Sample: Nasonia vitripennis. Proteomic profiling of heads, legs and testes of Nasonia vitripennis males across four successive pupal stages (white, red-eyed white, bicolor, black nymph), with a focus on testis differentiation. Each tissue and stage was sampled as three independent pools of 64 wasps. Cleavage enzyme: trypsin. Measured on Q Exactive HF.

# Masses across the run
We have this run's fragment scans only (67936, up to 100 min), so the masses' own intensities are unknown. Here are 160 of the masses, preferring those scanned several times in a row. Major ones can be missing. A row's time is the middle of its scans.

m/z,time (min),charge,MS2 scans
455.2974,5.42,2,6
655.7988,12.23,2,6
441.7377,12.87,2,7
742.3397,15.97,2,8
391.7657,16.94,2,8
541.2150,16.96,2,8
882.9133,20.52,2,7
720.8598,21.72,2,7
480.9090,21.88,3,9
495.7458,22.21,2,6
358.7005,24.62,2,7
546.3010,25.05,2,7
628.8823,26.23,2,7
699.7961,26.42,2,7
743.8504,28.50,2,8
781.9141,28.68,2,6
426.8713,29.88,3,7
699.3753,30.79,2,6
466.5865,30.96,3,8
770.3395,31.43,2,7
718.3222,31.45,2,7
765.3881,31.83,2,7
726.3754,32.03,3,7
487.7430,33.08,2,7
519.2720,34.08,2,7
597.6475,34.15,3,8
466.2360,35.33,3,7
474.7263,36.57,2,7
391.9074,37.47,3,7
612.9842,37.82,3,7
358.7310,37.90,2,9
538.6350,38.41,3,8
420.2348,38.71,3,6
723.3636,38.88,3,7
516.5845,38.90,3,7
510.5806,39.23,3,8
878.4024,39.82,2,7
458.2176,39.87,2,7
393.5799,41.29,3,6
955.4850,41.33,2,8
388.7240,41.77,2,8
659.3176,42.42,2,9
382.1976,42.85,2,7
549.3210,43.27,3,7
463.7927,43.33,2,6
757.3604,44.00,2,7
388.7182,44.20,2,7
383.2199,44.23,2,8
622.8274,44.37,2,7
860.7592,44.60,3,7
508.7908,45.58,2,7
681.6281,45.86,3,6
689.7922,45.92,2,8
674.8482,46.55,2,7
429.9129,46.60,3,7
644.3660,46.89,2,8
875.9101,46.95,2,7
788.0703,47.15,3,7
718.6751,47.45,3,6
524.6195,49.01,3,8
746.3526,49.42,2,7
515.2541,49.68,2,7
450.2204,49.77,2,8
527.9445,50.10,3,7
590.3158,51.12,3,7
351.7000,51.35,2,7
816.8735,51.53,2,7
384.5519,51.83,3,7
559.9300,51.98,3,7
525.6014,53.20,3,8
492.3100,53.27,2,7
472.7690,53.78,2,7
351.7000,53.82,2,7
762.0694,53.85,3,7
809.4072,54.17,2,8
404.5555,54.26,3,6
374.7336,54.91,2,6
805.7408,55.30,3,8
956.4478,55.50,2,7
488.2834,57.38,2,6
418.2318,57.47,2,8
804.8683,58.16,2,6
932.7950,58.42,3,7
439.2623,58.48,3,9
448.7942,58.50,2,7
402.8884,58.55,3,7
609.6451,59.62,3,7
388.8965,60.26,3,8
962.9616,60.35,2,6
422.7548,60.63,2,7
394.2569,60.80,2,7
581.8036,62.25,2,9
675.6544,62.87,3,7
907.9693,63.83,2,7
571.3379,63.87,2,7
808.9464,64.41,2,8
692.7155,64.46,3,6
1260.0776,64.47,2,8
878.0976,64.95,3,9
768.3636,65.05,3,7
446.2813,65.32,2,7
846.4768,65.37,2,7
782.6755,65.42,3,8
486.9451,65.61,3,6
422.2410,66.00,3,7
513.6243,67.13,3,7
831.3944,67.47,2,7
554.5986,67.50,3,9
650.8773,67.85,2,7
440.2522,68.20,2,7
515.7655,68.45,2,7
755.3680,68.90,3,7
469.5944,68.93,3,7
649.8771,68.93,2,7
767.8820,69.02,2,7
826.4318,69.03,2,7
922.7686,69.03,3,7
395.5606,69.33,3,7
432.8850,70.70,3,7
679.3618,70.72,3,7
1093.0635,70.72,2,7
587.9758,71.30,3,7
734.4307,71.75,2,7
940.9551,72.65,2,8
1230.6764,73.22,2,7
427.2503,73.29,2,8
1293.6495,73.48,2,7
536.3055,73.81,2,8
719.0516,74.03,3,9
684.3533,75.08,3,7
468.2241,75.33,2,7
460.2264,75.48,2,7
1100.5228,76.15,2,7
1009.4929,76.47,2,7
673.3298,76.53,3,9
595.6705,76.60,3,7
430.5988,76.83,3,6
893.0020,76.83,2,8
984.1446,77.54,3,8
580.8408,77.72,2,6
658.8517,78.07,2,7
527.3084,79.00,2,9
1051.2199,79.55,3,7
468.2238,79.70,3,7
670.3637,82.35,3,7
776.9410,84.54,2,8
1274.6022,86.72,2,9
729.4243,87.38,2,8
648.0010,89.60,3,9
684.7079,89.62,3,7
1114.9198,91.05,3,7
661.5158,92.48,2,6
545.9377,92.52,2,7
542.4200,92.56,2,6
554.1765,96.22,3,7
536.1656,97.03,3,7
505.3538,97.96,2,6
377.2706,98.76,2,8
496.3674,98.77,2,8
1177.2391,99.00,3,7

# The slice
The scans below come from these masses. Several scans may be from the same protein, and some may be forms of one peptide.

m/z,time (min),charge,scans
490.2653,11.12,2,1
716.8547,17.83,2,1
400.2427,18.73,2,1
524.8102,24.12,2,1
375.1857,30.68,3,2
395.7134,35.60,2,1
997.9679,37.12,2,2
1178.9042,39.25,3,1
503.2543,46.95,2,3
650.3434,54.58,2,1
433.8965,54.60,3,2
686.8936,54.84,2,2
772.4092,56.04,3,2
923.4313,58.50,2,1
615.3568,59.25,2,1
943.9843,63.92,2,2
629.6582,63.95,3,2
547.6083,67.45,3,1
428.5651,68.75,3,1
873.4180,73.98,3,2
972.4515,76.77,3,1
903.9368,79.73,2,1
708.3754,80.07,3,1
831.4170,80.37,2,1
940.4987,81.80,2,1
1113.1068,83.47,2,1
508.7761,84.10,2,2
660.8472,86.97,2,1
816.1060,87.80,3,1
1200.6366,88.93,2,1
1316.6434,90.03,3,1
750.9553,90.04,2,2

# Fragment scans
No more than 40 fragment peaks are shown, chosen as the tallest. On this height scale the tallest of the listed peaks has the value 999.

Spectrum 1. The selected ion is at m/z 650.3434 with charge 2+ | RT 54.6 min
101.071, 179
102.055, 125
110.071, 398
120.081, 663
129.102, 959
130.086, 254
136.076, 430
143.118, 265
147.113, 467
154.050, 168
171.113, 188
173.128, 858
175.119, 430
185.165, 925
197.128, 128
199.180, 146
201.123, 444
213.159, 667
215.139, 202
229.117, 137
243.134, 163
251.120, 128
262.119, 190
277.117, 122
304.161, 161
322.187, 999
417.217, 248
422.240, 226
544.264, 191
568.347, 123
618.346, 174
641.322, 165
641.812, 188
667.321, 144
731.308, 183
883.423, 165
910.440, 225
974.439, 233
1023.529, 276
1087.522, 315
Annotation:
* 120.081 = F immonium
* 175.119 = y1
* 185.165 = a2
* 213.159 = b2
* 322.187 = y2
* 544.264 = y8^2
* 618.346 = p-CH4SO^2
* 667.321 = y5-CH4SO
* 910.440 = y7-CH4SO
* 974.439 = y7
* 1023.529 = y8-CH4SO
* 1087.522 = y8
Likeliest peptide: VIIDKFM(ox)DFR (confident)
From: N-acyl-aliphatic-L-amino acid amidohydrolase (A0A7M7R4K2)

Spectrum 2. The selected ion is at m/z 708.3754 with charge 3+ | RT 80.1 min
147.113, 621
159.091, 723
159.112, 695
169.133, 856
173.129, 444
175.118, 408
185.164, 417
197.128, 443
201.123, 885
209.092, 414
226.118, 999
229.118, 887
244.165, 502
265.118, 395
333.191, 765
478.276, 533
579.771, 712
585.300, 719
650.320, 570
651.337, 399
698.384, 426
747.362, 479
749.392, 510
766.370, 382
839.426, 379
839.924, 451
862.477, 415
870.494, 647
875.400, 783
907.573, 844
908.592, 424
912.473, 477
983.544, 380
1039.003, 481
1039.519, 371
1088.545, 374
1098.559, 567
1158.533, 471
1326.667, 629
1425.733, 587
Annotation:
* 147.113 = y1
* 159.091 = W immonium
* 226.118 = b2-H2O
* 333.191 = y2
* 585.300 = b6
* 698.384 = b7
* 747.362 = b14^2
* 839.426 = b16^2
* 839.924 = b16^2 iso1
* 912.473 = b9
* 983.544 = y8
* 1098.559 = y9
* 1326.667 = y11
* 1425.733 = y12
Likeliest peptide: DKGGNLIVDLDTDHLAIWK (confident)
From: NADP-dependent oxidoreductase domain-containing protein (100116032, A0A7M7G397)

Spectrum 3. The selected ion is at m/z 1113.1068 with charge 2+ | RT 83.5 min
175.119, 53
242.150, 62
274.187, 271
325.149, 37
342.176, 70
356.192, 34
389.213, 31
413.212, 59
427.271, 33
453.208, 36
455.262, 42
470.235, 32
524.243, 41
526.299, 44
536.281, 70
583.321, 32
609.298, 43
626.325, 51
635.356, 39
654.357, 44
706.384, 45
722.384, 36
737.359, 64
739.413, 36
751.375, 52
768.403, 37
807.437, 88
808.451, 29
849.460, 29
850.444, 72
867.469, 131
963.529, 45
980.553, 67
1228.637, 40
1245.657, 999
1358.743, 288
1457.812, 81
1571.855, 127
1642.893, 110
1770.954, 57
Annotation:
* 175.119 = y1
* 242.150 = b2
* 274.187 = y2
* 342.176 = internal NNI
* 356.192 = b4
* 389.213 = y3
* 413.212 = internal VQAN
* 455.262 = b5
* 536.281 = y4
* 583.321 = b6
* 635.356 = y5
* 654.357 = b7
* 706.384 = y6
* 751.375 = b8-NH3
* 768.403 = b8
* 807.437 = y7
* 849.460 = b9-H2O
* 850.444 = b9-NH3
* 867.469 = b9
* 963.529 = b10-NH3
* 980.553 = b10
* 1228.637 = y11-NH3
* 1245.657 = y11
* 1358.743 = y12
* 1457.812 = y13
* 1571.855 = y14
* 1642.893 = y15
* 1770.954 = y16
Likeliest peptide: IQGGVQANVIPNNITAVFDVR (confident)
From: N-acyl-aliphatic-L-amino acid amidohydrolase (A0A7M7R4K2)

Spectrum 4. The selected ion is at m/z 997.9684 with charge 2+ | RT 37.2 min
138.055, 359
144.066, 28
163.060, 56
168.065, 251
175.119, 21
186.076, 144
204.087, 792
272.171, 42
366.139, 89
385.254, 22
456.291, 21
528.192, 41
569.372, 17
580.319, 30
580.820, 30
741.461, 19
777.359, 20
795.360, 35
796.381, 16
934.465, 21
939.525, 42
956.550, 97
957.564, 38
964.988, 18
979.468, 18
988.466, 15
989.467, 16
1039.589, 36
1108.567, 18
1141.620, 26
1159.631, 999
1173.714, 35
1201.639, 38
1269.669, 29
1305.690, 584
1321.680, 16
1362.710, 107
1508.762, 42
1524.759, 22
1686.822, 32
Annotation:
* 138.055 = ox HexNAc fragment
* 144.066 = ox HexNAc fragment
* 168.065 = ox HexNAc-2H2O
* 175.119 = y1
* 186.076 = ox HexNAc-H2O
* 204.087 = ox HexNAc
* 272.171 = y2
* 366.139 = ox HexHexNAc
* 385.254 = y3
* 456.291 = y4
* 528.192 = ox Hex2HexNAc
* 569.372 = y5
* 580.319 = Y1^2
* 580.820 = Y1^2 iso1
* 741.461 = y7
* 956.550 = Y0
* 1159.631 = Y1
* 1305.690 = Y1+Fuc
* 1362.710 = Y2
* 1508.762 = Y2+Fuc
* 1524.759 = Y3
* 1686.822 = Y4
Likeliest peptide: TN(HexNAc2Hex3Fuc1)ATLALPR (fairly confident)
From: NADP-dependent oxidoreductase domain-containing protein (100116032, A0A7M7G397)

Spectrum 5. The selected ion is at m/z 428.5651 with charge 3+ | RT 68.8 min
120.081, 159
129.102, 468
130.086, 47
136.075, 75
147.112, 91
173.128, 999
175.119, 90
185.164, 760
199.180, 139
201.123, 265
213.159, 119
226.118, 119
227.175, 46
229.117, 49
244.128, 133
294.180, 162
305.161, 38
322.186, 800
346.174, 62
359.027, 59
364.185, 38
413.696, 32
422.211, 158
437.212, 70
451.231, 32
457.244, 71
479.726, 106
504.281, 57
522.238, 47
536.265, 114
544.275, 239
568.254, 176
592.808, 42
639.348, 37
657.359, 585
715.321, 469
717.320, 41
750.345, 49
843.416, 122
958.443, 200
Against scan 1, this peptide measures about 16.00 Da lighter. The peaks in common include that scan's b2, y1 and y2. Shifted by that mass, divided by the ion's charge: that scan's y7 to 958.443, y8^2 to 536.265.
Annotation:
* 120.081 = F immonium
* 175.119 = y1
* 185.164 = a2
* 199.180 = internal II-CO
* 201.123 = internal ID-CO
* 213.159 = b2
* 227.175 = internal II
* 229.117 = internal ID
* 244.128 = internal DK
* 305.161 = y2-NH3
* 322.186 = y2
* 413.696 = y6-NH3^2
* 422.211 = y6^2
* 437.212 = y3
* 479.726 = y7^2
* 504.281 = internal IDKF
* 522.238 = internal DKFM
* 536.265 = y8^2
* 568.254 = y4
* 592.808 = y9^2
* 715.321 = y5
* 843.416 = y6
* 958.443 = y7
Likeliest peptide: VIIDKFMDFR (confident)
From: N-acyl-aliphatic-L-amino acid amidohydrolase (A0A7M7R4K2)

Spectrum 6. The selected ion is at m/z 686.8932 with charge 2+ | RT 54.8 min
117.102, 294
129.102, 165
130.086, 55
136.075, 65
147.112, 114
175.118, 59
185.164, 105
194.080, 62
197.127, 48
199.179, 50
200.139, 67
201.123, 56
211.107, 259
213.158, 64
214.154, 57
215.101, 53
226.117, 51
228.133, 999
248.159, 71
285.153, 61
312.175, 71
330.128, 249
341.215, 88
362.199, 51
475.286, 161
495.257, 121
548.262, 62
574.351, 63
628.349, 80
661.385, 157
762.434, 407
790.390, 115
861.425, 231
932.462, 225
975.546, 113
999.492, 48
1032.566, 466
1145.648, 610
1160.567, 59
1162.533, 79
Annotation:
* 129.102 = y1-H2O
* 130.086 = y1-NH3
* 147.112 = y1
* 200.139 = a2
* 201.123 = internal VT
* 211.107 = b2-NH3
* 228.133 = b2
* 248.159 = y2
* 285.153 = internal LGN
* 341.215 = b3
* 475.286 = y4
* 495.257 = b5-NH3
* 574.351 = y5
* 628.349 = y12-H2O^2
* 661.385 = y6
* 762.434 = y7
* 975.546 = y9
* 1032.566 = y10
* 1145.648 = y11
Likeliest peptide: VQLGNVTSVNLTK (confident)
From: N-acyl-aliphatic-L-amino acid amidohydrolase (A0A7M7R4K2)
Likely interfering peptide: VDDLAAELDASQK, 2+, precursor 687.84. Ions: b2 215.101, b3 330.128, y3 362.199, y5 548.262, y7 790.390, y8 861.425, y9 932.462, y11 1160.567

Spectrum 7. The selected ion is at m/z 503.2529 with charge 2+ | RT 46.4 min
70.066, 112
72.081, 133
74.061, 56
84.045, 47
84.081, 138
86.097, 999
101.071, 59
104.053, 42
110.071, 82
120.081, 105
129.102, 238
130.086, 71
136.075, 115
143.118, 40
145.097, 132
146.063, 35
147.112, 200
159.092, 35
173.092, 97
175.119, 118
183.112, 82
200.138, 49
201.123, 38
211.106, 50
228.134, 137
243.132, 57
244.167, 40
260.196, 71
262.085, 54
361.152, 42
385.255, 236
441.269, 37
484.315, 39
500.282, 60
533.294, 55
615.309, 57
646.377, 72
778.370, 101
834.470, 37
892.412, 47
Annotation:
* 70.066 = P immonium
* 86.097 = L/I immonium
* 136.075 = Y immonium
* 175.119 = y1
* 200.138 = a2
* 211.106 = b2-NH3
* 228.134 = b2
* 385.255 = y3
* 500.282 = y4
* 615.309 = y5
* 778.370 = y6
* 892.412 = y7
Likeliest peptide: INYDDPLR (confident)
From: Proteasome inhibitor PI31 subunit (100122261, A0A7M7G7Z4)

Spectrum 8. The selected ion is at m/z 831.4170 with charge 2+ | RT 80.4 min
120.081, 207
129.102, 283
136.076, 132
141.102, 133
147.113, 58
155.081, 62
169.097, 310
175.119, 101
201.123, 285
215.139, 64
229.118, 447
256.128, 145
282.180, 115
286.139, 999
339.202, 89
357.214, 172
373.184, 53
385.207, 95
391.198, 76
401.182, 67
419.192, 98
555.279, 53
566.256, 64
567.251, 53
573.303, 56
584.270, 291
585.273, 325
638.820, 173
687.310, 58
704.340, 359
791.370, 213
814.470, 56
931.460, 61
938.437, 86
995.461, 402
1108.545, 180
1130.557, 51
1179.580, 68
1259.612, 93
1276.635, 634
Annotation:
* 120.081 = F immonium
* 129.102 = y1-H2O
* 141.102 = internal PA-CO
* 147.113 = y1
* 169.097 = internal PA
* 201.123 = a2
* 229.118 = b2
* 282.180 = internal PAI
* 286.139 = b3
* 339.202 = internal PAIG
* 357.214 = a4
* 385.207 = b4
* 573.303 = internal PAIGFS
* 638.820 = y12^2
* 687.310 = y6-NH3
* 704.340 = y6
* 791.370 = y7
* 938.437 = y8
* 995.461 = y9
* 1108.545 = y10
* 1179.580 = y11
* 1259.612 = y12-NH3
* 1276.635 = y12
Likeliest peptide: DLGVPAIGFSPMNNTK picked at isotope +1 (confident)
From: N-acyl-aliphatic-L-amino acid amidohydrolase (A0A7M7R4K2)

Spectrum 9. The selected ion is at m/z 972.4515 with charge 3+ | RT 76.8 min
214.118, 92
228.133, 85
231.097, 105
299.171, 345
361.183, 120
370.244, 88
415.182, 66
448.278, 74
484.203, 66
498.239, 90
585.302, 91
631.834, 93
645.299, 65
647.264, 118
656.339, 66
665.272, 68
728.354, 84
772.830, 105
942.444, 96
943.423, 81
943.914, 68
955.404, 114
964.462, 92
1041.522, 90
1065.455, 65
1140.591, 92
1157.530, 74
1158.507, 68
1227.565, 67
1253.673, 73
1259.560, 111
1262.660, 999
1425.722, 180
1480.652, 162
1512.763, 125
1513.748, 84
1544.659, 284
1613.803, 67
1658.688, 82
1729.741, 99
Annotation:
* 228.133 = internal GVA
* 299.171 = b3
* 361.183 = y3
* 415.182 = internal LDEG
* 498.239 = y4
* 585.302 = b6-NH3
* 645.299 = y5
* 656.339 = b7-NH3
* 665.272 = y10-NH3^2
* 772.830 = y12^2
* 943.423 = y16^2
* 955.404 = y7
* 1065.455 = y18^2
* 1157.530 = y20^2
* 1227.565 = y22-CH4SO^2
* 1259.560 = y22^2
* 1480.652 = y12-CH4SO
* 1544.659 = y12
* 1658.688 = y13
* 1729.741 = y14
Likeliest peptide: ALNVGFALDEGVANPTNNYYM(ox)FHGER (fairly confident)
From: N-acyl-aliphatic-L-amino acid amidohydrolase (A0A7M7R4K2)

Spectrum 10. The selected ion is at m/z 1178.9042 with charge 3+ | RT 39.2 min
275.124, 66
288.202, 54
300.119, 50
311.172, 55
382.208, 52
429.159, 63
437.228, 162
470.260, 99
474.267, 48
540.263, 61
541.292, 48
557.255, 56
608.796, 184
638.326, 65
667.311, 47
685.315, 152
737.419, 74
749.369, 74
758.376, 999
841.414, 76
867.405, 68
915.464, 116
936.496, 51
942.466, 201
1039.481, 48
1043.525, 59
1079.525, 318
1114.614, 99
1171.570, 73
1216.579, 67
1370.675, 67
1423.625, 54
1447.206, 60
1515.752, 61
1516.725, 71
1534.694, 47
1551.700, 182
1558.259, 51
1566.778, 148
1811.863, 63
Annotation: none
Likeliest peptide: not identified

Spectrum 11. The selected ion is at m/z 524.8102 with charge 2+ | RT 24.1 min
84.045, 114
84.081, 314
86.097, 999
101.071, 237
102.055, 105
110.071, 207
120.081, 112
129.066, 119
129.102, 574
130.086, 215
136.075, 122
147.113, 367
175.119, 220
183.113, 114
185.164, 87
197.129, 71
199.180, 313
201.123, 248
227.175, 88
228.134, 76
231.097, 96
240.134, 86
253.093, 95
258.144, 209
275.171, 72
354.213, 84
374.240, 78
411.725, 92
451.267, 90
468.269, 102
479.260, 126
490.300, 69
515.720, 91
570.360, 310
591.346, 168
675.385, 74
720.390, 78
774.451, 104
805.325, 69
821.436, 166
Annotation:
* 84.045 = Q-NH3 immonium
* 84.081 = K-NH3 immonium
* 86.097 = L/I immonium
* 101.071 = Q immonium
* 110.071 = H immonium
* 129.102 = y1-H2O
* 130.086 = y1-NH3
* 147.113 = y1
* 197.129 = internal PV
* 199.180 = a2
* 227.175 = b2
* 228.134 = internal VQ
* 240.134 = b4^2
* 253.093 = internal DH
* 258.144 = y2-NH3
* 275.171 = y2
* 354.213 = y6^2
* 374.240 = y3
* 411.725 = y7^2
* 451.267 = a4
* 468.269 = y8^2
* 479.260 = b4
* 570.360 = y5
* 675.385 = b6
* 774.451 = b7
Likeliest peptide: LLDHPVVQK (confident)
From: NADP-dependent oxidoreductase domain-containing protein (100116032, A0A7M7G397)
Likely interfering peptide: EVTETTTLR, 2+, precursor 525.28. Ions: y1 175.119, y4 490.300, y5 591.346, y6 720.390, y7 821.436

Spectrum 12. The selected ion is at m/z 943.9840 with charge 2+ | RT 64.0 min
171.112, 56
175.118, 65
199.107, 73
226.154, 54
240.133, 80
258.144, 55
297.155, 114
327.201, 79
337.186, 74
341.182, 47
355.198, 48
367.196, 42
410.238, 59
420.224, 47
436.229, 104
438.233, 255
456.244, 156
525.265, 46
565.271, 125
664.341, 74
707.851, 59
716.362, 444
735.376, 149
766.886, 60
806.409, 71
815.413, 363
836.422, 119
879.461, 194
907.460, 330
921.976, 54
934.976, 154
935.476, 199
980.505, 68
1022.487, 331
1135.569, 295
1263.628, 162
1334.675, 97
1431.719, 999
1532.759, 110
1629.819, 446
Annotation:
* 171.112 = internal AV
* 175.118 = y1
* 199.107 = internal PT
* 226.154 = internal KP
* 240.133 = b2-H2O
* 258.144 = b2
* 297.155 = internal PAQ
* 327.201 = a3
* 337.186 = b3-H2O
* 355.198 = b3
* 367.196 = internal PTPA
* 410.238 = internal PAQL
* 436.229 = y3
* 438.233 = b4-H2O
* 456.244 = b4
* 525.265 = internal PAQLD
* 565.271 = y4
* 664.341 = y5
* 707.851 = y13-NH3^2
* 716.362 = y13^2
* 735.376 = y6
* 766.886 = y14^2
* 806.409 = y15-H2O^2
* 815.413 = y15^2
* 836.422 = y7
* 879.461 = y16^2
* 907.460 = y8
* 934.976 = p-H2O^2
* 935.476 = p-NH3^2
* 980.505 = b9
* 1022.487 = y9
* 1135.569 = y10
* 1263.628 = y11
* 1334.675 = y12
* 1431.719 = y13
* 1532.759 = y14
* 1629.819 = y15
Likeliest peptide: (ac)-SKPTPAQLDATAVENFR (confident)
From: N-acyl-aliphatic-L-amino acid amidohydrolase (A0A7M7R4K2)

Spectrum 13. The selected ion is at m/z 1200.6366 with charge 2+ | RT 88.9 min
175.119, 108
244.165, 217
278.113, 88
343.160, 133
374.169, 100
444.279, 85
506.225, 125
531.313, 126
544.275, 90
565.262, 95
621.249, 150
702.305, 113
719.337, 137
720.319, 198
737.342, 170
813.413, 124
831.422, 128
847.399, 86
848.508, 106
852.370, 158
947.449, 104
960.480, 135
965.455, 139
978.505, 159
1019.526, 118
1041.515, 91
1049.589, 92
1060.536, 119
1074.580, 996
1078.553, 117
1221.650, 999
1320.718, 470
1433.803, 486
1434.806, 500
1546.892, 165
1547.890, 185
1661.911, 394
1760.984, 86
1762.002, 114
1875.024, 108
Annotation:
* 244.165 = y2
* 278.113 = internal YN
* 343.160 = b4-H2O
* 374.169 = internal FPE
* 444.279 = y4
* 506.225 = b5-H2O
* 531.313 = y5
* 544.275 = internal PEFGL
* 621.249 = b6-NH3
* 719.337 = b7-H2O
* 720.319 = b7-NH3
* 737.342 = b7
* 852.370 = b8
* 947.449 = b9-H2O
* 965.455 = b9
* 1060.536 = b10-H2O
* 1074.580 = y10
* 1221.650 = y11
* 1320.718 = y12
* 1433.803 = y13
* 1434.806 = y13 iso1
* 1546.892 = y14
* 1547.890 = y14 iso1
* 1661.911 = y15
* 1760.984 = y16
* 1762.002 = y16 iso1
* 1875.024 = y17
Likeliest peptide: TASTYNVDILVFPEFGLSSLPK picked at isotope +2 (confident)
From: CN hydrolase domain-containing protein (A0A7M7PWH7)

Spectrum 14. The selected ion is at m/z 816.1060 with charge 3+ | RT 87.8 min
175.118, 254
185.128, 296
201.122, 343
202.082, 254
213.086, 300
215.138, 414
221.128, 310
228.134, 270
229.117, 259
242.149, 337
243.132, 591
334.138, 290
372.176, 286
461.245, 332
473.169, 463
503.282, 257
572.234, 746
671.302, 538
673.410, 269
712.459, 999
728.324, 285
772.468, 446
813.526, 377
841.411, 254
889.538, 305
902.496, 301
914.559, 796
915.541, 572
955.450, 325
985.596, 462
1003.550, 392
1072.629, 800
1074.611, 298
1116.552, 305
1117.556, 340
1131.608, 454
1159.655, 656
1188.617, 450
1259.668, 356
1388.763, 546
Annotation: none
Likeliest peptide: unidentified

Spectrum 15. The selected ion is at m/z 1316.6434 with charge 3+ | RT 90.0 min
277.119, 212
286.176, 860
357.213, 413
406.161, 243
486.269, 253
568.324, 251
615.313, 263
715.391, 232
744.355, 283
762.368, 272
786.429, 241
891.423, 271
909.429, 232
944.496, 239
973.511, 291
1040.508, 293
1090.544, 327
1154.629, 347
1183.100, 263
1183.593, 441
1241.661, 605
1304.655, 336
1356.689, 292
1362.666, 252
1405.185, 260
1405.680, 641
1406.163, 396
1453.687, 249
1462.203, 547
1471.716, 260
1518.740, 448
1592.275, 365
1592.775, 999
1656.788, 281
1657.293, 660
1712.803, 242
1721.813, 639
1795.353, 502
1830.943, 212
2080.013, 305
Annotation: none
Likeliest peptide: unknown

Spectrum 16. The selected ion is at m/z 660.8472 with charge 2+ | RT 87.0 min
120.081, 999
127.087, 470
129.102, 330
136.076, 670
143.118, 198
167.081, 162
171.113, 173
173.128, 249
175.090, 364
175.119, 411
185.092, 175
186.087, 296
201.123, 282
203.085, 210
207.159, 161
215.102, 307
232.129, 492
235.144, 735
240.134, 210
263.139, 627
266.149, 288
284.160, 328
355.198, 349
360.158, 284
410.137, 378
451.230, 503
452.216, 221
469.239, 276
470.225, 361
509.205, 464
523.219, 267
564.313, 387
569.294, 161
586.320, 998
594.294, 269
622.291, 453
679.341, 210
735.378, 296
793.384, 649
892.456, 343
Annotation:
* 136.076 = Y immonium
* 215.102 = y2-NH3
* 232.129 = y2
* 235.144 = a2
* 263.139 = b2
* 266.149 = internal PSV-H2O
* 284.160 = internal PSV
* 355.198 = internal PSVA
* 360.158 = internal MDI
* 410.137 = internal YMD
* 469.239 = internal PSVAN
* 509.205 = b4
* 523.219 = internal YMDI
* 569.294 = y6-NH3
* 586.320 = y6
* 594.294 = a5
* 622.291 = b5
* 735.378 = b6
Likeliest peptide: VYMDIIPSVANV (fairly confident)
From: N-acyl-aliphatic-L-amino acid amidohydrolase (A0A7M7R4K2)

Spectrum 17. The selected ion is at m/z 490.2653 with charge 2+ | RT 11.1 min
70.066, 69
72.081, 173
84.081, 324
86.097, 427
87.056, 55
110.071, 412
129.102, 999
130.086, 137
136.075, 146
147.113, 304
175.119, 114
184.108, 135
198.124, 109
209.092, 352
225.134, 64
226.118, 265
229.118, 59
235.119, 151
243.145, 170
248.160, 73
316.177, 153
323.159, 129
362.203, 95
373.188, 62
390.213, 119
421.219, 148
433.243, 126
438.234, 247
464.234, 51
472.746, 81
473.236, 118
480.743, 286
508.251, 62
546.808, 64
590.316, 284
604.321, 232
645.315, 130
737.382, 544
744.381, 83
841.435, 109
Annotation:
* 72.081 = V immonium
* 84.081 = K-NH3 immonium
* 87.056 = a1
* 129.102 = y1-H2O
* 130.086 = y1-NH3
* 147.113 = y1
* 225.134 = b2-H2O
* 226.118 = b2-NH3
* 243.145 = b2
* 248.160 = y2
* 362.203 = y3
* 373.188 = b3-NH3
* 390.213 = b3
* 433.243 = y7^2
* 473.236 = y4-H2O
* 590.316 = y5
* 737.382 = y6
Likeliest peptide: NKFVENTK (confident)
From: N-acyl-aliphatic-L-amino acid amidohydrolase (A0A7M7R4K2)

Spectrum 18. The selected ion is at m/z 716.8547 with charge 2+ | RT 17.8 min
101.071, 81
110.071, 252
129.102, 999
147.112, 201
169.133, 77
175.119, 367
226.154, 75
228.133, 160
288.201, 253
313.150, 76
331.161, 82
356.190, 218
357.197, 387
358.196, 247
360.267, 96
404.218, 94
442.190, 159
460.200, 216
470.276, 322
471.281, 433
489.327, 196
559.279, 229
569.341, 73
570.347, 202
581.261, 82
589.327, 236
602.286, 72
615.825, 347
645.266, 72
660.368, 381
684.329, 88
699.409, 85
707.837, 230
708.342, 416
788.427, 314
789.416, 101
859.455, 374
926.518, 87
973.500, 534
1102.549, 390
Annotation:
* 101.071 = Q immonium
* 175.119 = y1
* 288.201 = y2
* 313.150 = b3-H2O
* 331.161 = b3
* 442.190 = b4-H2O
* 460.200 = b4
* 470.276 = y4-H2O
* 589.327 = y5
* 615.825 = y11^2
* 660.368 = y6
* 707.837 = p-H2O^2
* 708.342 = p-NH3^2
* 788.427 = y7
* 859.455 = y8
* 973.500 = y9
* 1102.549 = y10
Likeliest peptide: SDKENAQATAELR (confident)
From: Down syndrome cell adhesion molecule-like protein Dscam2 (A0A7M7H7C4)

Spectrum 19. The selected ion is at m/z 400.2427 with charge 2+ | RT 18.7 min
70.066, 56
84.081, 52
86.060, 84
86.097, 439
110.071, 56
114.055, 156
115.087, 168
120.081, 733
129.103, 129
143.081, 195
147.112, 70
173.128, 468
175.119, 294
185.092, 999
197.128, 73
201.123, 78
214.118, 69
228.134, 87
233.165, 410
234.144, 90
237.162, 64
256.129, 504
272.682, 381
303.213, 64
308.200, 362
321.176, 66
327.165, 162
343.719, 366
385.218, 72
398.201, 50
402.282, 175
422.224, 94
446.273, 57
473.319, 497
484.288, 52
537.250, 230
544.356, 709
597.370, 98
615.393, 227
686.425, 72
Annotation:
* 84.081 = K-NH3 immonium
* 86.060 = a1
* 114.055 = b1
* 115.087 = internal AA-CO
* 143.081 = internal AA
* 175.119 = y1
* 185.092 = b2
* 214.118 = internal AAA
* 228.134 = a3
* 237.162 = y4^2
* 256.129 = b3
* 272.682 = y5^2
* 303.213 = y2
* 308.200 = y6^2
* 327.165 = b4
* 343.719 = y7^2
* 398.201 = b5
* 402.282 = y3
* 473.319 = y4
* 544.356 = y5
* 615.393 = y6
* 686.425 = y7
Likeliest peptide: (ac)-AAAAAVKR (confident)
From: Uncharacterized protein (A0A7M7QNT7)

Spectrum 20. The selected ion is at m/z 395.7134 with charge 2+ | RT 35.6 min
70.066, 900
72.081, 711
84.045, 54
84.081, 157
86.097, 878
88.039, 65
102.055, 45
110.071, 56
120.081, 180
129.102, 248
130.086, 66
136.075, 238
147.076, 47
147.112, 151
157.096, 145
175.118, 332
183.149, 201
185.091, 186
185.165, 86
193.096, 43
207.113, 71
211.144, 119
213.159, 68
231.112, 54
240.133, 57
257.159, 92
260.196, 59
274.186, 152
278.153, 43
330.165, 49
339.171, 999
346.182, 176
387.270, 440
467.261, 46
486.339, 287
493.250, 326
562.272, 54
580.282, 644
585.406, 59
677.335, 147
Annotation:
* 70.066 = P immonium
* 86.097 = L/I immonium
* 120.081 = F immonium
* 157.096 = internal PS-CO
* 175.118 = y1
* 183.149 = a2
* 185.091 = internal PS
* 211.144 = b2
* 330.165 = y6-H2O^2
* 339.171 = y6^2
* 346.182 = y3
* 493.250 = y4
* 562.272 = y5-H2O
* 580.282 = y5
* 677.335 = y6
Likeliest peptide: LPSFGNR (confident)
From: NADP-dependent oxidoreductase domain-containing protein (100116032, A0A7M7G397)

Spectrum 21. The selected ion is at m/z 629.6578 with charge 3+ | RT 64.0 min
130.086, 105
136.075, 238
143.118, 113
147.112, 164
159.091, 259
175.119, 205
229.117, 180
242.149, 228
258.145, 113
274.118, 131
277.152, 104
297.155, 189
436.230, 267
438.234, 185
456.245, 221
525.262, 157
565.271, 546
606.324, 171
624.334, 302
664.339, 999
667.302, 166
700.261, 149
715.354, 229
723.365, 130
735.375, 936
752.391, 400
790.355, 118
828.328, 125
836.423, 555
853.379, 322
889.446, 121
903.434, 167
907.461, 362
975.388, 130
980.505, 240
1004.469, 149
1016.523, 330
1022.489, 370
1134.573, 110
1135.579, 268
The same neutral mass as scan 12, at another charge and at about the same time. The peaks in common include scan 12's y3, y4, y5, y6, y7, y8, y9 and y10.
Annotation:
* 175.119 = y1
* 229.117 = internal LD
* 242.149 = internal QL
* 258.145 = b2
* 277.152 = b5^2
* 297.155 = internal PAQ
* 436.230 = y3
* 438.234 = b4-H2O
* 456.245 = b4
* 525.262 = internal PAQLD
* 565.271 = y4
* 606.324 = b6-H2O
* 624.334 = b6
* 664.339 = y5
* 735.375 = y6
* 752.391 = b7
* 836.423 = y7
* 889.446 = y8-H2O
* 907.461 = y8
* 980.505 = b9
* 1004.469 = y9-H2O
* 1022.489 = y9
* 1134.573 = b11-H2O
* 1135.579 = y10
Likeliest peptide: (ac)-SKPTPAQLDATAVENFR (confident)
From: N-acyl-aliphatic-L-amino acid amidohydrolase (A0A7M7R4K2)

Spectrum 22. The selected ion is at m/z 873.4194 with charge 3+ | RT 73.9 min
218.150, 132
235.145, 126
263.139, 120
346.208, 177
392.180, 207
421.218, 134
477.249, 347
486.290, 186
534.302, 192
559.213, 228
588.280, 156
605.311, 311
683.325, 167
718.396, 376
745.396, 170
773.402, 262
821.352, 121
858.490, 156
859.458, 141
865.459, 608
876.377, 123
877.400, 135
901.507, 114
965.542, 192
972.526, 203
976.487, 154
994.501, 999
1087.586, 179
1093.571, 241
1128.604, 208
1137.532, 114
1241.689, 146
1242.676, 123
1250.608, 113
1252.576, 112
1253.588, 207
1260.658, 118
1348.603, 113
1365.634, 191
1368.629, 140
Annotation:
* 218.150 = y2
* 346.208 = y3
* 421.218 = internal PSVH
* 477.249 = y4
* 534.302 = b5
* 588.280 = y5-NH3
* 605.311 = y5
* 683.325 = b12^2
* 718.396 = y6
* 745.396 = b7
* 858.490 = b8
* 865.459 = y7
* 877.400 = b15^2
* 972.526 = b9
* 976.487 = y8-H2O
* 994.501 = y8
* 1093.571 = y9
* 1250.608 = b11
* 1253.588 = y10
* 1348.603 = b12-NH3
* 1365.634 = b12
* 1368.629 = y11
Likeliest peptide: IPSVHPNINYDDC(cam)VEFLQMQAK (confident)
From: N-acyl-aliphatic-L-amino acid amidohydrolase (A0A7M7R4K2)

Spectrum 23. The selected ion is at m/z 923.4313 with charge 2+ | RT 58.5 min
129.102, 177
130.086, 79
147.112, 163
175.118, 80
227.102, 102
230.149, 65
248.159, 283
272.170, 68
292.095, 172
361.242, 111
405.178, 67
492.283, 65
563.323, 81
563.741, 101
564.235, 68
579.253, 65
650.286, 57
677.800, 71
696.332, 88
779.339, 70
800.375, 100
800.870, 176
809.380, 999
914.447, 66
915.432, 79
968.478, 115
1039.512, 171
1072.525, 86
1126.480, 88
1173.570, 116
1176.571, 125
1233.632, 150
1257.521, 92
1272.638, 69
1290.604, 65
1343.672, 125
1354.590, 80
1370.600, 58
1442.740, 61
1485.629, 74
Annotation:
* 129.102 = y1-H2O
* 130.086 = y1-NH3
* 147.112 = y1
* 227.102 = internal PE
* 230.149 = y2-H2O
* 248.159 = y2
* 361.242 = y3
* 492.283 = y4
* 563.323 = y5
* 579.253 = internal PETNH
* 650.286 = internal PETNHA
* 677.800 = b12^2
* 696.332 = y12^2
* 800.375 = y14-H2O^2
* 800.870 = y14-NH3^2
* 809.380 = y14^2
* 968.478 = y8
* 1039.512 = y9
* 1176.571 = y10
* 1290.604 = y11
* 1354.590 = b12
* 1485.629 = b13
Likeliest peptide: LDPETNHAEFEAMLTK (fairly confident)
From: N-acyl-aliphatic-L-amino acid amidohydrolase (A0A7M7R4K2)

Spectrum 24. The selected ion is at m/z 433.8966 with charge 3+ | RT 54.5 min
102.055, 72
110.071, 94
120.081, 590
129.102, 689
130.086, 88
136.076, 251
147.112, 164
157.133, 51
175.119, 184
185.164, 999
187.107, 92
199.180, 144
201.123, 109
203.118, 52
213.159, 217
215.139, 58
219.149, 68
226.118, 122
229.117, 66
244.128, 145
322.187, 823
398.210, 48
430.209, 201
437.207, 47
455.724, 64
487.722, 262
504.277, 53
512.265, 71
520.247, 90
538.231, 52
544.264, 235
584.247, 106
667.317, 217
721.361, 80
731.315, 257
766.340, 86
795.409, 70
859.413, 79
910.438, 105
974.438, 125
The same neutral mass as scan 1, at another charge and at about the same time. The peaks in common include that scan's b2, y1, y2, y7 and y8^2.
Annotation:
* 120.081 = F immonium
* 175.119 = y1
* 185.164 = a2
* 201.123 = internal ID-CO
* 213.159 = b2
* 229.117 = internal ID
* 244.128 = internal DK
* 322.187 = y2
* 398.210 = y6-CH4SO^2
* 430.209 = y6^2
* 455.724 = y7-CH4SO^2
* 487.722 = y7^2
* 504.277 = internal IDKF
* 512.265 = y8-CH4SO^2
* 520.247 = y4-CH4SO
* 538.231 = internal DKFM(ox)
* 544.264 = y8^2
* 584.247 = y4
* 667.317 = y5-CH4SO
* 731.315 = y5
* 795.409 = y6-CH4SO
* 859.413 = y6
* 910.438 = y7-CH4SO
* 974.438 = y7
Likeliest peptide: VIIDKFM(ox)DFR (confident)
From: N-acyl-aliphatic-L-amino acid amidohydrolase (A0A7M7R4K2)

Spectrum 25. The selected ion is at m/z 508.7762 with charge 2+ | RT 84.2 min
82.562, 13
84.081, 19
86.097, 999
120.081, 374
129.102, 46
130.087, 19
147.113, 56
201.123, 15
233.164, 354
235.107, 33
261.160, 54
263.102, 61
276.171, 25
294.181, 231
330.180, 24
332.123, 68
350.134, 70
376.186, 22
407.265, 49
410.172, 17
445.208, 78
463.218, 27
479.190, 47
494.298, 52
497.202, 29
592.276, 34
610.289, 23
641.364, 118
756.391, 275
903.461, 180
Annotation:
* 84.081 = K-NH3 immonium
* 86.097 = L/I immonium
* 120.081 = F immonium
* 129.102 = y1-H2O
* 130.087 = y1-NH3
* 147.113 = y1
* 201.123 = internal SI
* 233.164 = a2
* 235.107 = internal FS
* 261.160 = b2
* 263.102 = internal FD
* 276.171 = y2-H2O
* 294.181 = y2
* 332.123 = internal DFS-H2O
* 350.134 = internal DFS
* 376.186 = b3
* 407.265 = y3
* 410.172 = internal FDF
* 463.218 = internal DFSI
* 494.298 = y4
* 497.202 = internal FDFS
* 592.276 = b5-H2O
* 610.289 = b5
* 641.364 = y5
* 756.391 = y6
* 903.461 = y7
Likeliest peptide: IFDFSIFK (confident)
From: NADP-dependent oxidoreductase domain-containing protein (100116032, A0A7M7G397)

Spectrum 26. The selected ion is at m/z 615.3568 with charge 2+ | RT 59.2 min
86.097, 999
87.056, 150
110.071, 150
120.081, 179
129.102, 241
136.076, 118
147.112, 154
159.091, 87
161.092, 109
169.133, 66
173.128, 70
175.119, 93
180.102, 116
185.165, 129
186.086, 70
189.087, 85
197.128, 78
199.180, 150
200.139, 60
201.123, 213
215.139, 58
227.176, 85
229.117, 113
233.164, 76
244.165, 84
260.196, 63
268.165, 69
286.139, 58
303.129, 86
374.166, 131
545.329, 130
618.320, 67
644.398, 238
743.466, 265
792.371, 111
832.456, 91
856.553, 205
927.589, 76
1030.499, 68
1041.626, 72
Annotation:
* 86.097 = L/I immonium
* 87.056 = N immonium
* 129.102 = y1-H2O
* 147.112 = y1
* 161.092 = a2
* 186.086 = internal NA
* 189.087 = b2
* 201.123 = internal EV-CO
* 229.117 = internal EV
* 260.196 = y2
* 286.139 = internal VGE
* 303.129 = b3
* 374.166 = b4
* 545.329 = y5
* 644.398 = y6
* 743.466 = y7
* 856.553 = y8
* 927.589 = y9
* 1041.626 = y10
Likeliest peptide: TSNALVVGEVLK (confident)
From: CN hydrolase domain-containing protein (A0A7M7PWH7)

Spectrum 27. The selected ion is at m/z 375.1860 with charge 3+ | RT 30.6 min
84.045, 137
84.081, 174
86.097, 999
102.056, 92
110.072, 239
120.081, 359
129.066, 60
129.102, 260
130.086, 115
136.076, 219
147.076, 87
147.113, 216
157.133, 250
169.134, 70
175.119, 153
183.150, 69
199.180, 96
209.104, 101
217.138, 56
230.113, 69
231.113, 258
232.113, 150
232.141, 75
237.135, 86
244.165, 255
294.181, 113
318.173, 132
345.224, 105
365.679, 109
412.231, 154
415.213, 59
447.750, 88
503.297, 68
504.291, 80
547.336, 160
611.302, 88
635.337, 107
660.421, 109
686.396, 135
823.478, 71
Annotation:
* 84.045 = E-H2O immonium
* 84.081 = K-NH3 immonium
* 102.056 = a1
* 110.072 = H immonium
* 120.081 = F immonium
* 129.102 = y1-H2O
* 130.086 = y1-NH3
* 147.113 = y1
* 294.181 = y2
* 365.679 = y6-H2O^2
* 415.213 = y7-H2O^2
* 611.302 = y5
Likeliest peptide: EFVHTSEFK (fairly confident)
From: N-acyl-aliphatic-L-amino acid amidohydrolase (A0A7M7R4K2)

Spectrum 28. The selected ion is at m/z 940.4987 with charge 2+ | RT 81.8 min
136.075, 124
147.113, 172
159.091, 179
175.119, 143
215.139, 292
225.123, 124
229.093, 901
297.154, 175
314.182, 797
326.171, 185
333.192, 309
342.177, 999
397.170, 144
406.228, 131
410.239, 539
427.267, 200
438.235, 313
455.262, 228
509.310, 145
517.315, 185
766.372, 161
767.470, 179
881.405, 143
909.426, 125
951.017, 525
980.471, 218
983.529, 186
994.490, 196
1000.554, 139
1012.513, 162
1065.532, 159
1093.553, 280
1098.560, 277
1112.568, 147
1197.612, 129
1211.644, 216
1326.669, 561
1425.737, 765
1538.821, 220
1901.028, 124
Relative to scan 2, this peptide measures about 243.12 Da lighter. Shared peaks include scan 2's y1, y2, y8, y9, y11 and y12. Shifted by that mass: that scan's b6 to 342.177 (b4 here), b7 to 455.262 (b5 here).
Annotation:
* 147.113 = y1
* 159.091 = W immonium
* 229.093 = b3
* 314.182 = a4
* 333.192 = y2
* 342.177 = b4
* 427.267 = a5
* 438.235 = b5-NH3
* 455.262 = b5
* 517.315 = y4
* 983.529 = y8
* 1098.560 = y9
* 1211.644 = y10
* 1326.669 = y11
* 1425.737 = y12
* 1538.821 = y13
Likeliest peptide: GGNLIVDLDTDHLAIWK (confident)
From: NADP-dependent oxidoreductase domain-containing protein (100116032, A0A7M7G397)

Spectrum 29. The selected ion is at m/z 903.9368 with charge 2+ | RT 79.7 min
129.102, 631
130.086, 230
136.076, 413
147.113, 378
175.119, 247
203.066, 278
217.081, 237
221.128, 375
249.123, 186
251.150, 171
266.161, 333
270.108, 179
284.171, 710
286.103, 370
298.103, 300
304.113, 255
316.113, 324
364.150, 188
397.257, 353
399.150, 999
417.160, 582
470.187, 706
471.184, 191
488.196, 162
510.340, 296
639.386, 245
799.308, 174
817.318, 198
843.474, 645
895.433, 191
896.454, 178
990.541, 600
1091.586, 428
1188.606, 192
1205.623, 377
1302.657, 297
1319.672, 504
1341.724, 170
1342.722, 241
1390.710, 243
Annotation:
* 129.102 = y1-H2O
* 130.086 = y1-NH3
* 147.113 = y1
* 203.066 = internal SD
* 217.081 = internal DT
* 221.128 = internal TF-CO
* 249.123 = internal TF
* 251.150 = internal LH
* 266.161 = y2-H2O
* 284.171 = y2
* 286.103 = internal SDT-H2O
* 298.103 = b3-H2O
* 304.113 = internal SDT
* 316.113 = b3
* 397.257 = y3
* 399.150 = b4-H2O
* 417.160 = b4
* 470.187 = b5-H2O
* 488.196 = b5
* 510.340 = y4
* 639.386 = y5
* 843.474 = y7
* 895.433 = p-NH3^2
* 990.541 = y8
* 1091.586 = y9
* 1188.606 = y10-NH3
* 1205.623 = y10
* 1302.657 = y11-NH3
* 1319.672 = y11
* 1390.710 = y12
Likeliest peptide: (ac)-ASDTANNTFGFELLHK (confident)
From: Proteasome inhibitor PI31 subunit (100122261, A0A7M7G7Z4)

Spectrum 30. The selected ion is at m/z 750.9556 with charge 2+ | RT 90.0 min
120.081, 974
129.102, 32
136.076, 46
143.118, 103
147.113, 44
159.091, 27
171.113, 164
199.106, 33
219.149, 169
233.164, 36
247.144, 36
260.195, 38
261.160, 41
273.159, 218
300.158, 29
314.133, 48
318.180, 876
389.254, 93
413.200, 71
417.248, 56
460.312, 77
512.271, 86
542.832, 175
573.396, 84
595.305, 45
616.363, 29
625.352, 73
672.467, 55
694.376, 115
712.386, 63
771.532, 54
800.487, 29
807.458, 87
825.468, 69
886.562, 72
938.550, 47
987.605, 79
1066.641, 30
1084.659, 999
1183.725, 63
Annotation:
* 120.081 = F immonium
* 129.102 = y1-H2O
* 143.118 = a2
* 147.113 = y1
* 171.113 = b2
* 199.106 = internal PT
* 219.149 = internal FV-CO
* 233.164 = internal LF-CO
* 247.144 = internal FV
* 260.195 = y2
* 261.160 = internal LF
* 314.133 = internal PTD
* 318.180 = b3
* 389.254 = a4
* 413.200 = internal VPTD
* 417.248 = b4
* 460.312 = y4
* 512.271 = internal PTDVV
* 542.832 = y10^2
* 573.396 = y5
* 625.352 = internal PTDVVL
* 672.467 = y6
* 771.532 = y7
* 886.562 = y8
* 987.605 = y9
* 1066.641 = y10-H2O
* 1084.659 = y10
* 1183.725 = y11
Likeliest peptide: GLFVPTDVVLSLIK (confident)
From: Uncharacterized protein (A0A7M7QNT7)

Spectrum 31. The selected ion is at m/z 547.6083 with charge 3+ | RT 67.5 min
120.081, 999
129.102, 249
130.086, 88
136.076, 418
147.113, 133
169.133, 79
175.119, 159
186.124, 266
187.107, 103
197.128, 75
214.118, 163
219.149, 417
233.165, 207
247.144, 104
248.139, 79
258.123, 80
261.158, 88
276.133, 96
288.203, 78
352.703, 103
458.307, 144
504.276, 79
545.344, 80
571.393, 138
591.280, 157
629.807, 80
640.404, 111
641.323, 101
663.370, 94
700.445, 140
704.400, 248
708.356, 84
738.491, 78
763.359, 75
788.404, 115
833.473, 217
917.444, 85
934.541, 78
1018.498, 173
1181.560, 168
Annotation:
* 120.081 = F immonium
* 136.076 = Y immonium
* 175.119 = y1
* 186.124 = internal VN-CO
* 214.118 = internal VN
* 219.149 = a2
* 247.144 = b2
* 504.276 = y4
* 591.280 = y9^2
* 788.404 = y6
* 917.444 = y7
* 1018.498 = y8
* 1181.560 = y9
Likeliest peptide: FVNVYTEFHELSR (confident)
From: EF-hand domain-containing protein (A0A7M6UVS4)

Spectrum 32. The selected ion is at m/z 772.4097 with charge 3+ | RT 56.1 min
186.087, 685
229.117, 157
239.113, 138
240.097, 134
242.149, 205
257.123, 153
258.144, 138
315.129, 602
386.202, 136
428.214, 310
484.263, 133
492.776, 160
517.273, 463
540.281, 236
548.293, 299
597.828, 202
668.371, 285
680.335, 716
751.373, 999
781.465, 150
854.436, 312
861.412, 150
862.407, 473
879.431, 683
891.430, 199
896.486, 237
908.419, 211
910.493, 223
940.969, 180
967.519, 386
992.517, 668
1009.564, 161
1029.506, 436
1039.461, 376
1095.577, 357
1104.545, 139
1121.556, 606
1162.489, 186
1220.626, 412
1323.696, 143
Annotation:
* 186.087 = b2
* 229.117 = internal VE
* 242.149 = internal LQ
* 257.123 = internal QQ
* 258.144 = y2-NH3
* 315.129 = b3
* 386.202 = y3-NH3
* 428.214 = b4
* 484.263 = b9^2
* 517.273 = y4
* 540.281 = internal PSNLQ
* 548.293 = b10^2
* 597.828 = b11^2
* 680.335 = y5
* 751.373 = y6
* 854.436 = b8
* 862.407 = y7-NH3
* 879.431 = y7
* 967.519 = b9
* 992.517 = y8
* 1095.577 = b10
* 1121.556 = y9
* 1220.626 = y10
* 1323.696 = b12
Likeliest peptide: NAEIKPSNLQVELQAYNQQK (fairly confident)
From: NADP-dependent oxidoreductase domain-containing protein (100116032, A0A7M7G397)

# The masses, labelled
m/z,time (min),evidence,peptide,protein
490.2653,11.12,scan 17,NKFVENTK,N-acyl-aliphatic-L-amino acid amidohydrolase (A0A7M7R4K2)
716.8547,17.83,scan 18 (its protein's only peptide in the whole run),SDKENAQATAELR,Down syndrome cell adhesion molecule-like protein Dscam2 (A0A7M7H7C4) (rests on one peptide)
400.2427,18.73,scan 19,(ac)-AAAAAVKR,Uncharacterized protein (A0A7M7QNT7)
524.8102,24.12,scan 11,LLDHPVVQK,NADP-dependent oxidoreductase domain-containing protein (A0A7M7G397)
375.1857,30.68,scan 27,EFVHTSEFK,N-acyl-aliphatic-L-amino acid amidohydrolase (A0A7M7R4K2)
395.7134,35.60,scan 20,LPSFGNR,NADP-dependent oxidoreductase domain-containing protein (A0A7M7G397)
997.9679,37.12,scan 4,TN(HexNAc2Hex3Fuc1)ATLALPR,NADP-dependent oxidoreductase domain-containing protein (A0A7M7G397)
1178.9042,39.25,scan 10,unlabelled,-
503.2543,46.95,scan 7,INYDDPLR,Proteasome inhibitor PI31 subunit (A0A7M7G7Z4)
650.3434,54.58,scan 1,VIIDKFM(ox)DFR,N-acyl-aliphatic-L-amino acid amidohydrolase (A0A7M7R4K2)
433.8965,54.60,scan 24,VIIDKFM(ox)DFR,N-acyl-aliphatic-L-amino acid amidohydrolase (A0A7M7R4K2)
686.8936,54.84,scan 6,VQLGNVTSVNLTK,N-acyl-aliphatic-L-amino acid amidohydrolase (A0A7M7R4K2)
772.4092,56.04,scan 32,NAEIKPSNLQVELQAYNQQK,NADP-dependent oxidoreductase domain-containing protein (A0A7M7G397)
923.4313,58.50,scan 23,LDPETNHAEFEAMLTK,N-acyl-aliphatic-L-amino acid amidohydrolase (A0A7M7R4K2)
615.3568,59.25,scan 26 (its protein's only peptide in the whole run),TSNALVVGEVLK,CN hydrolase domain-containing protein (A0A7M7PWH7) (rests on one peptide)
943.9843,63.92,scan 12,(ac)-SKPTPAQLDATAVENFR,N-acyl-aliphatic-L-amino acid amidohydrolase (A0A7M7R4K2)
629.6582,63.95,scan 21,(ac)-SKPTPAQLDATAVENFR,N-acyl-aliphatic-L-amino acid amidohydrolase (A0A7M7R4K2)
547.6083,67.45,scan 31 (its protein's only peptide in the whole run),FVNVYTEFHELSR,EF-hand domain-containing protein (A0A7M6UVS4) (rests on one peptide)
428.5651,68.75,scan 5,VIIDKFMDFR,N-acyl-aliphatic-L-amino acid amidohydrolase (A0A7M7R4K2)
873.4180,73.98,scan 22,IPSVHPNINYDDC(cam)VEFLQMQAK,N-acyl-aliphatic-L-amino acid amidohydrolase (A0A7M7R4K2)
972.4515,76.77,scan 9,ALNVGFALDEGVANPTNNYYM(ox)FHGER,N-acyl-aliphatic-L-amino acid amidohydrolase (A0A7M7R4K2)
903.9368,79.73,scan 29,(ac)-ASDTANNTFGFELLHK,Proteasome inhibitor PI31 subunit (A0A7M7G7Z4)
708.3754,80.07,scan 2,DKGGNLIVDLDTDHLAIWK,NADP-dependent oxidoreductase domain-containing protein (A0A7M7G397)
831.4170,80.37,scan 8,DLGVPAIGFSPMNNTK picked at isotope +1,N-acyl-aliphatic-L-amino acid amidohydrolase (A0A7M7R4K2)
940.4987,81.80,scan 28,GGNLIVDLDTDHLAIWK,NADP-dependent oxidoreductase domain-containing protein (A0A7M7G397)
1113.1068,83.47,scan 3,IQGGVQANVIPNNITAVFDVR,N-acyl-aliphatic-L-amino acid amidohydrolase (A0A7M7R4K2)
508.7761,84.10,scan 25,IFDFSIFK,NADP-dependent oxidoreductase domain-containing protein (A0A7M7G397)
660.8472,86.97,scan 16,VYMDIIPSVANV,N-acyl-aliphatic-L-amino acid amidohydrolase (A0A7M7R4K2)
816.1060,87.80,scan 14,unlabelled,-
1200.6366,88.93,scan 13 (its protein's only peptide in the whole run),TASTYNVDILVFPEFGLSSLPK picked at isotope +2,CN hydrolase domain-containing protein (A0A7M7PWH7) (rests on one peptide)
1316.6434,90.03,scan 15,unlabelled,-
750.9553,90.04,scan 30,GLFVPTDVVLSLIK,Uncharacterized protein (A0A7M7QNT7)

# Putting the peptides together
- Scans 1, 3, 5, 6, 8, 9, 12, 16, 17, 21, 22, 23, 24 and 27: 11 peptides of N-acyl-aliphatic-L-amino acid amidohydrolase (A0A7M7R4K2). These scans cover residues 2-18, 23-44, 158-192, 222-231, 243-292, 309-316, 354-369 and 390-401 of its 401 residues.
- Scans 2, 4, 11, 20, 25, 28 and 32: 7 peptides of NADP-dependent oxidoreductase domain-containing protein (100116032, A0A7M7G397). These scans cover residues 104-110, 153-171, 201-220, 250-267 and 331-338 of its 352 residues.
- Scans 7 and 29: 2 peptides of Proteasome inhibitor PI31 subunit (100122261, A0A7M7G7Z4). These scans cover residues 2-17 and 168-175 of its 300 residues.
- Scans 13 and 26: 2 peptides of CN hydrolase domain-containing protein (A0A7M7PWH7). These scans cover residues 64-85 and 304-315 of its 579 residues.
- Scans 19 and 30: 2 peptides of Uncharacterized protein (A0A7M7QNT7). These scans cover residues 57-70 and 129-136 of its 192 residues.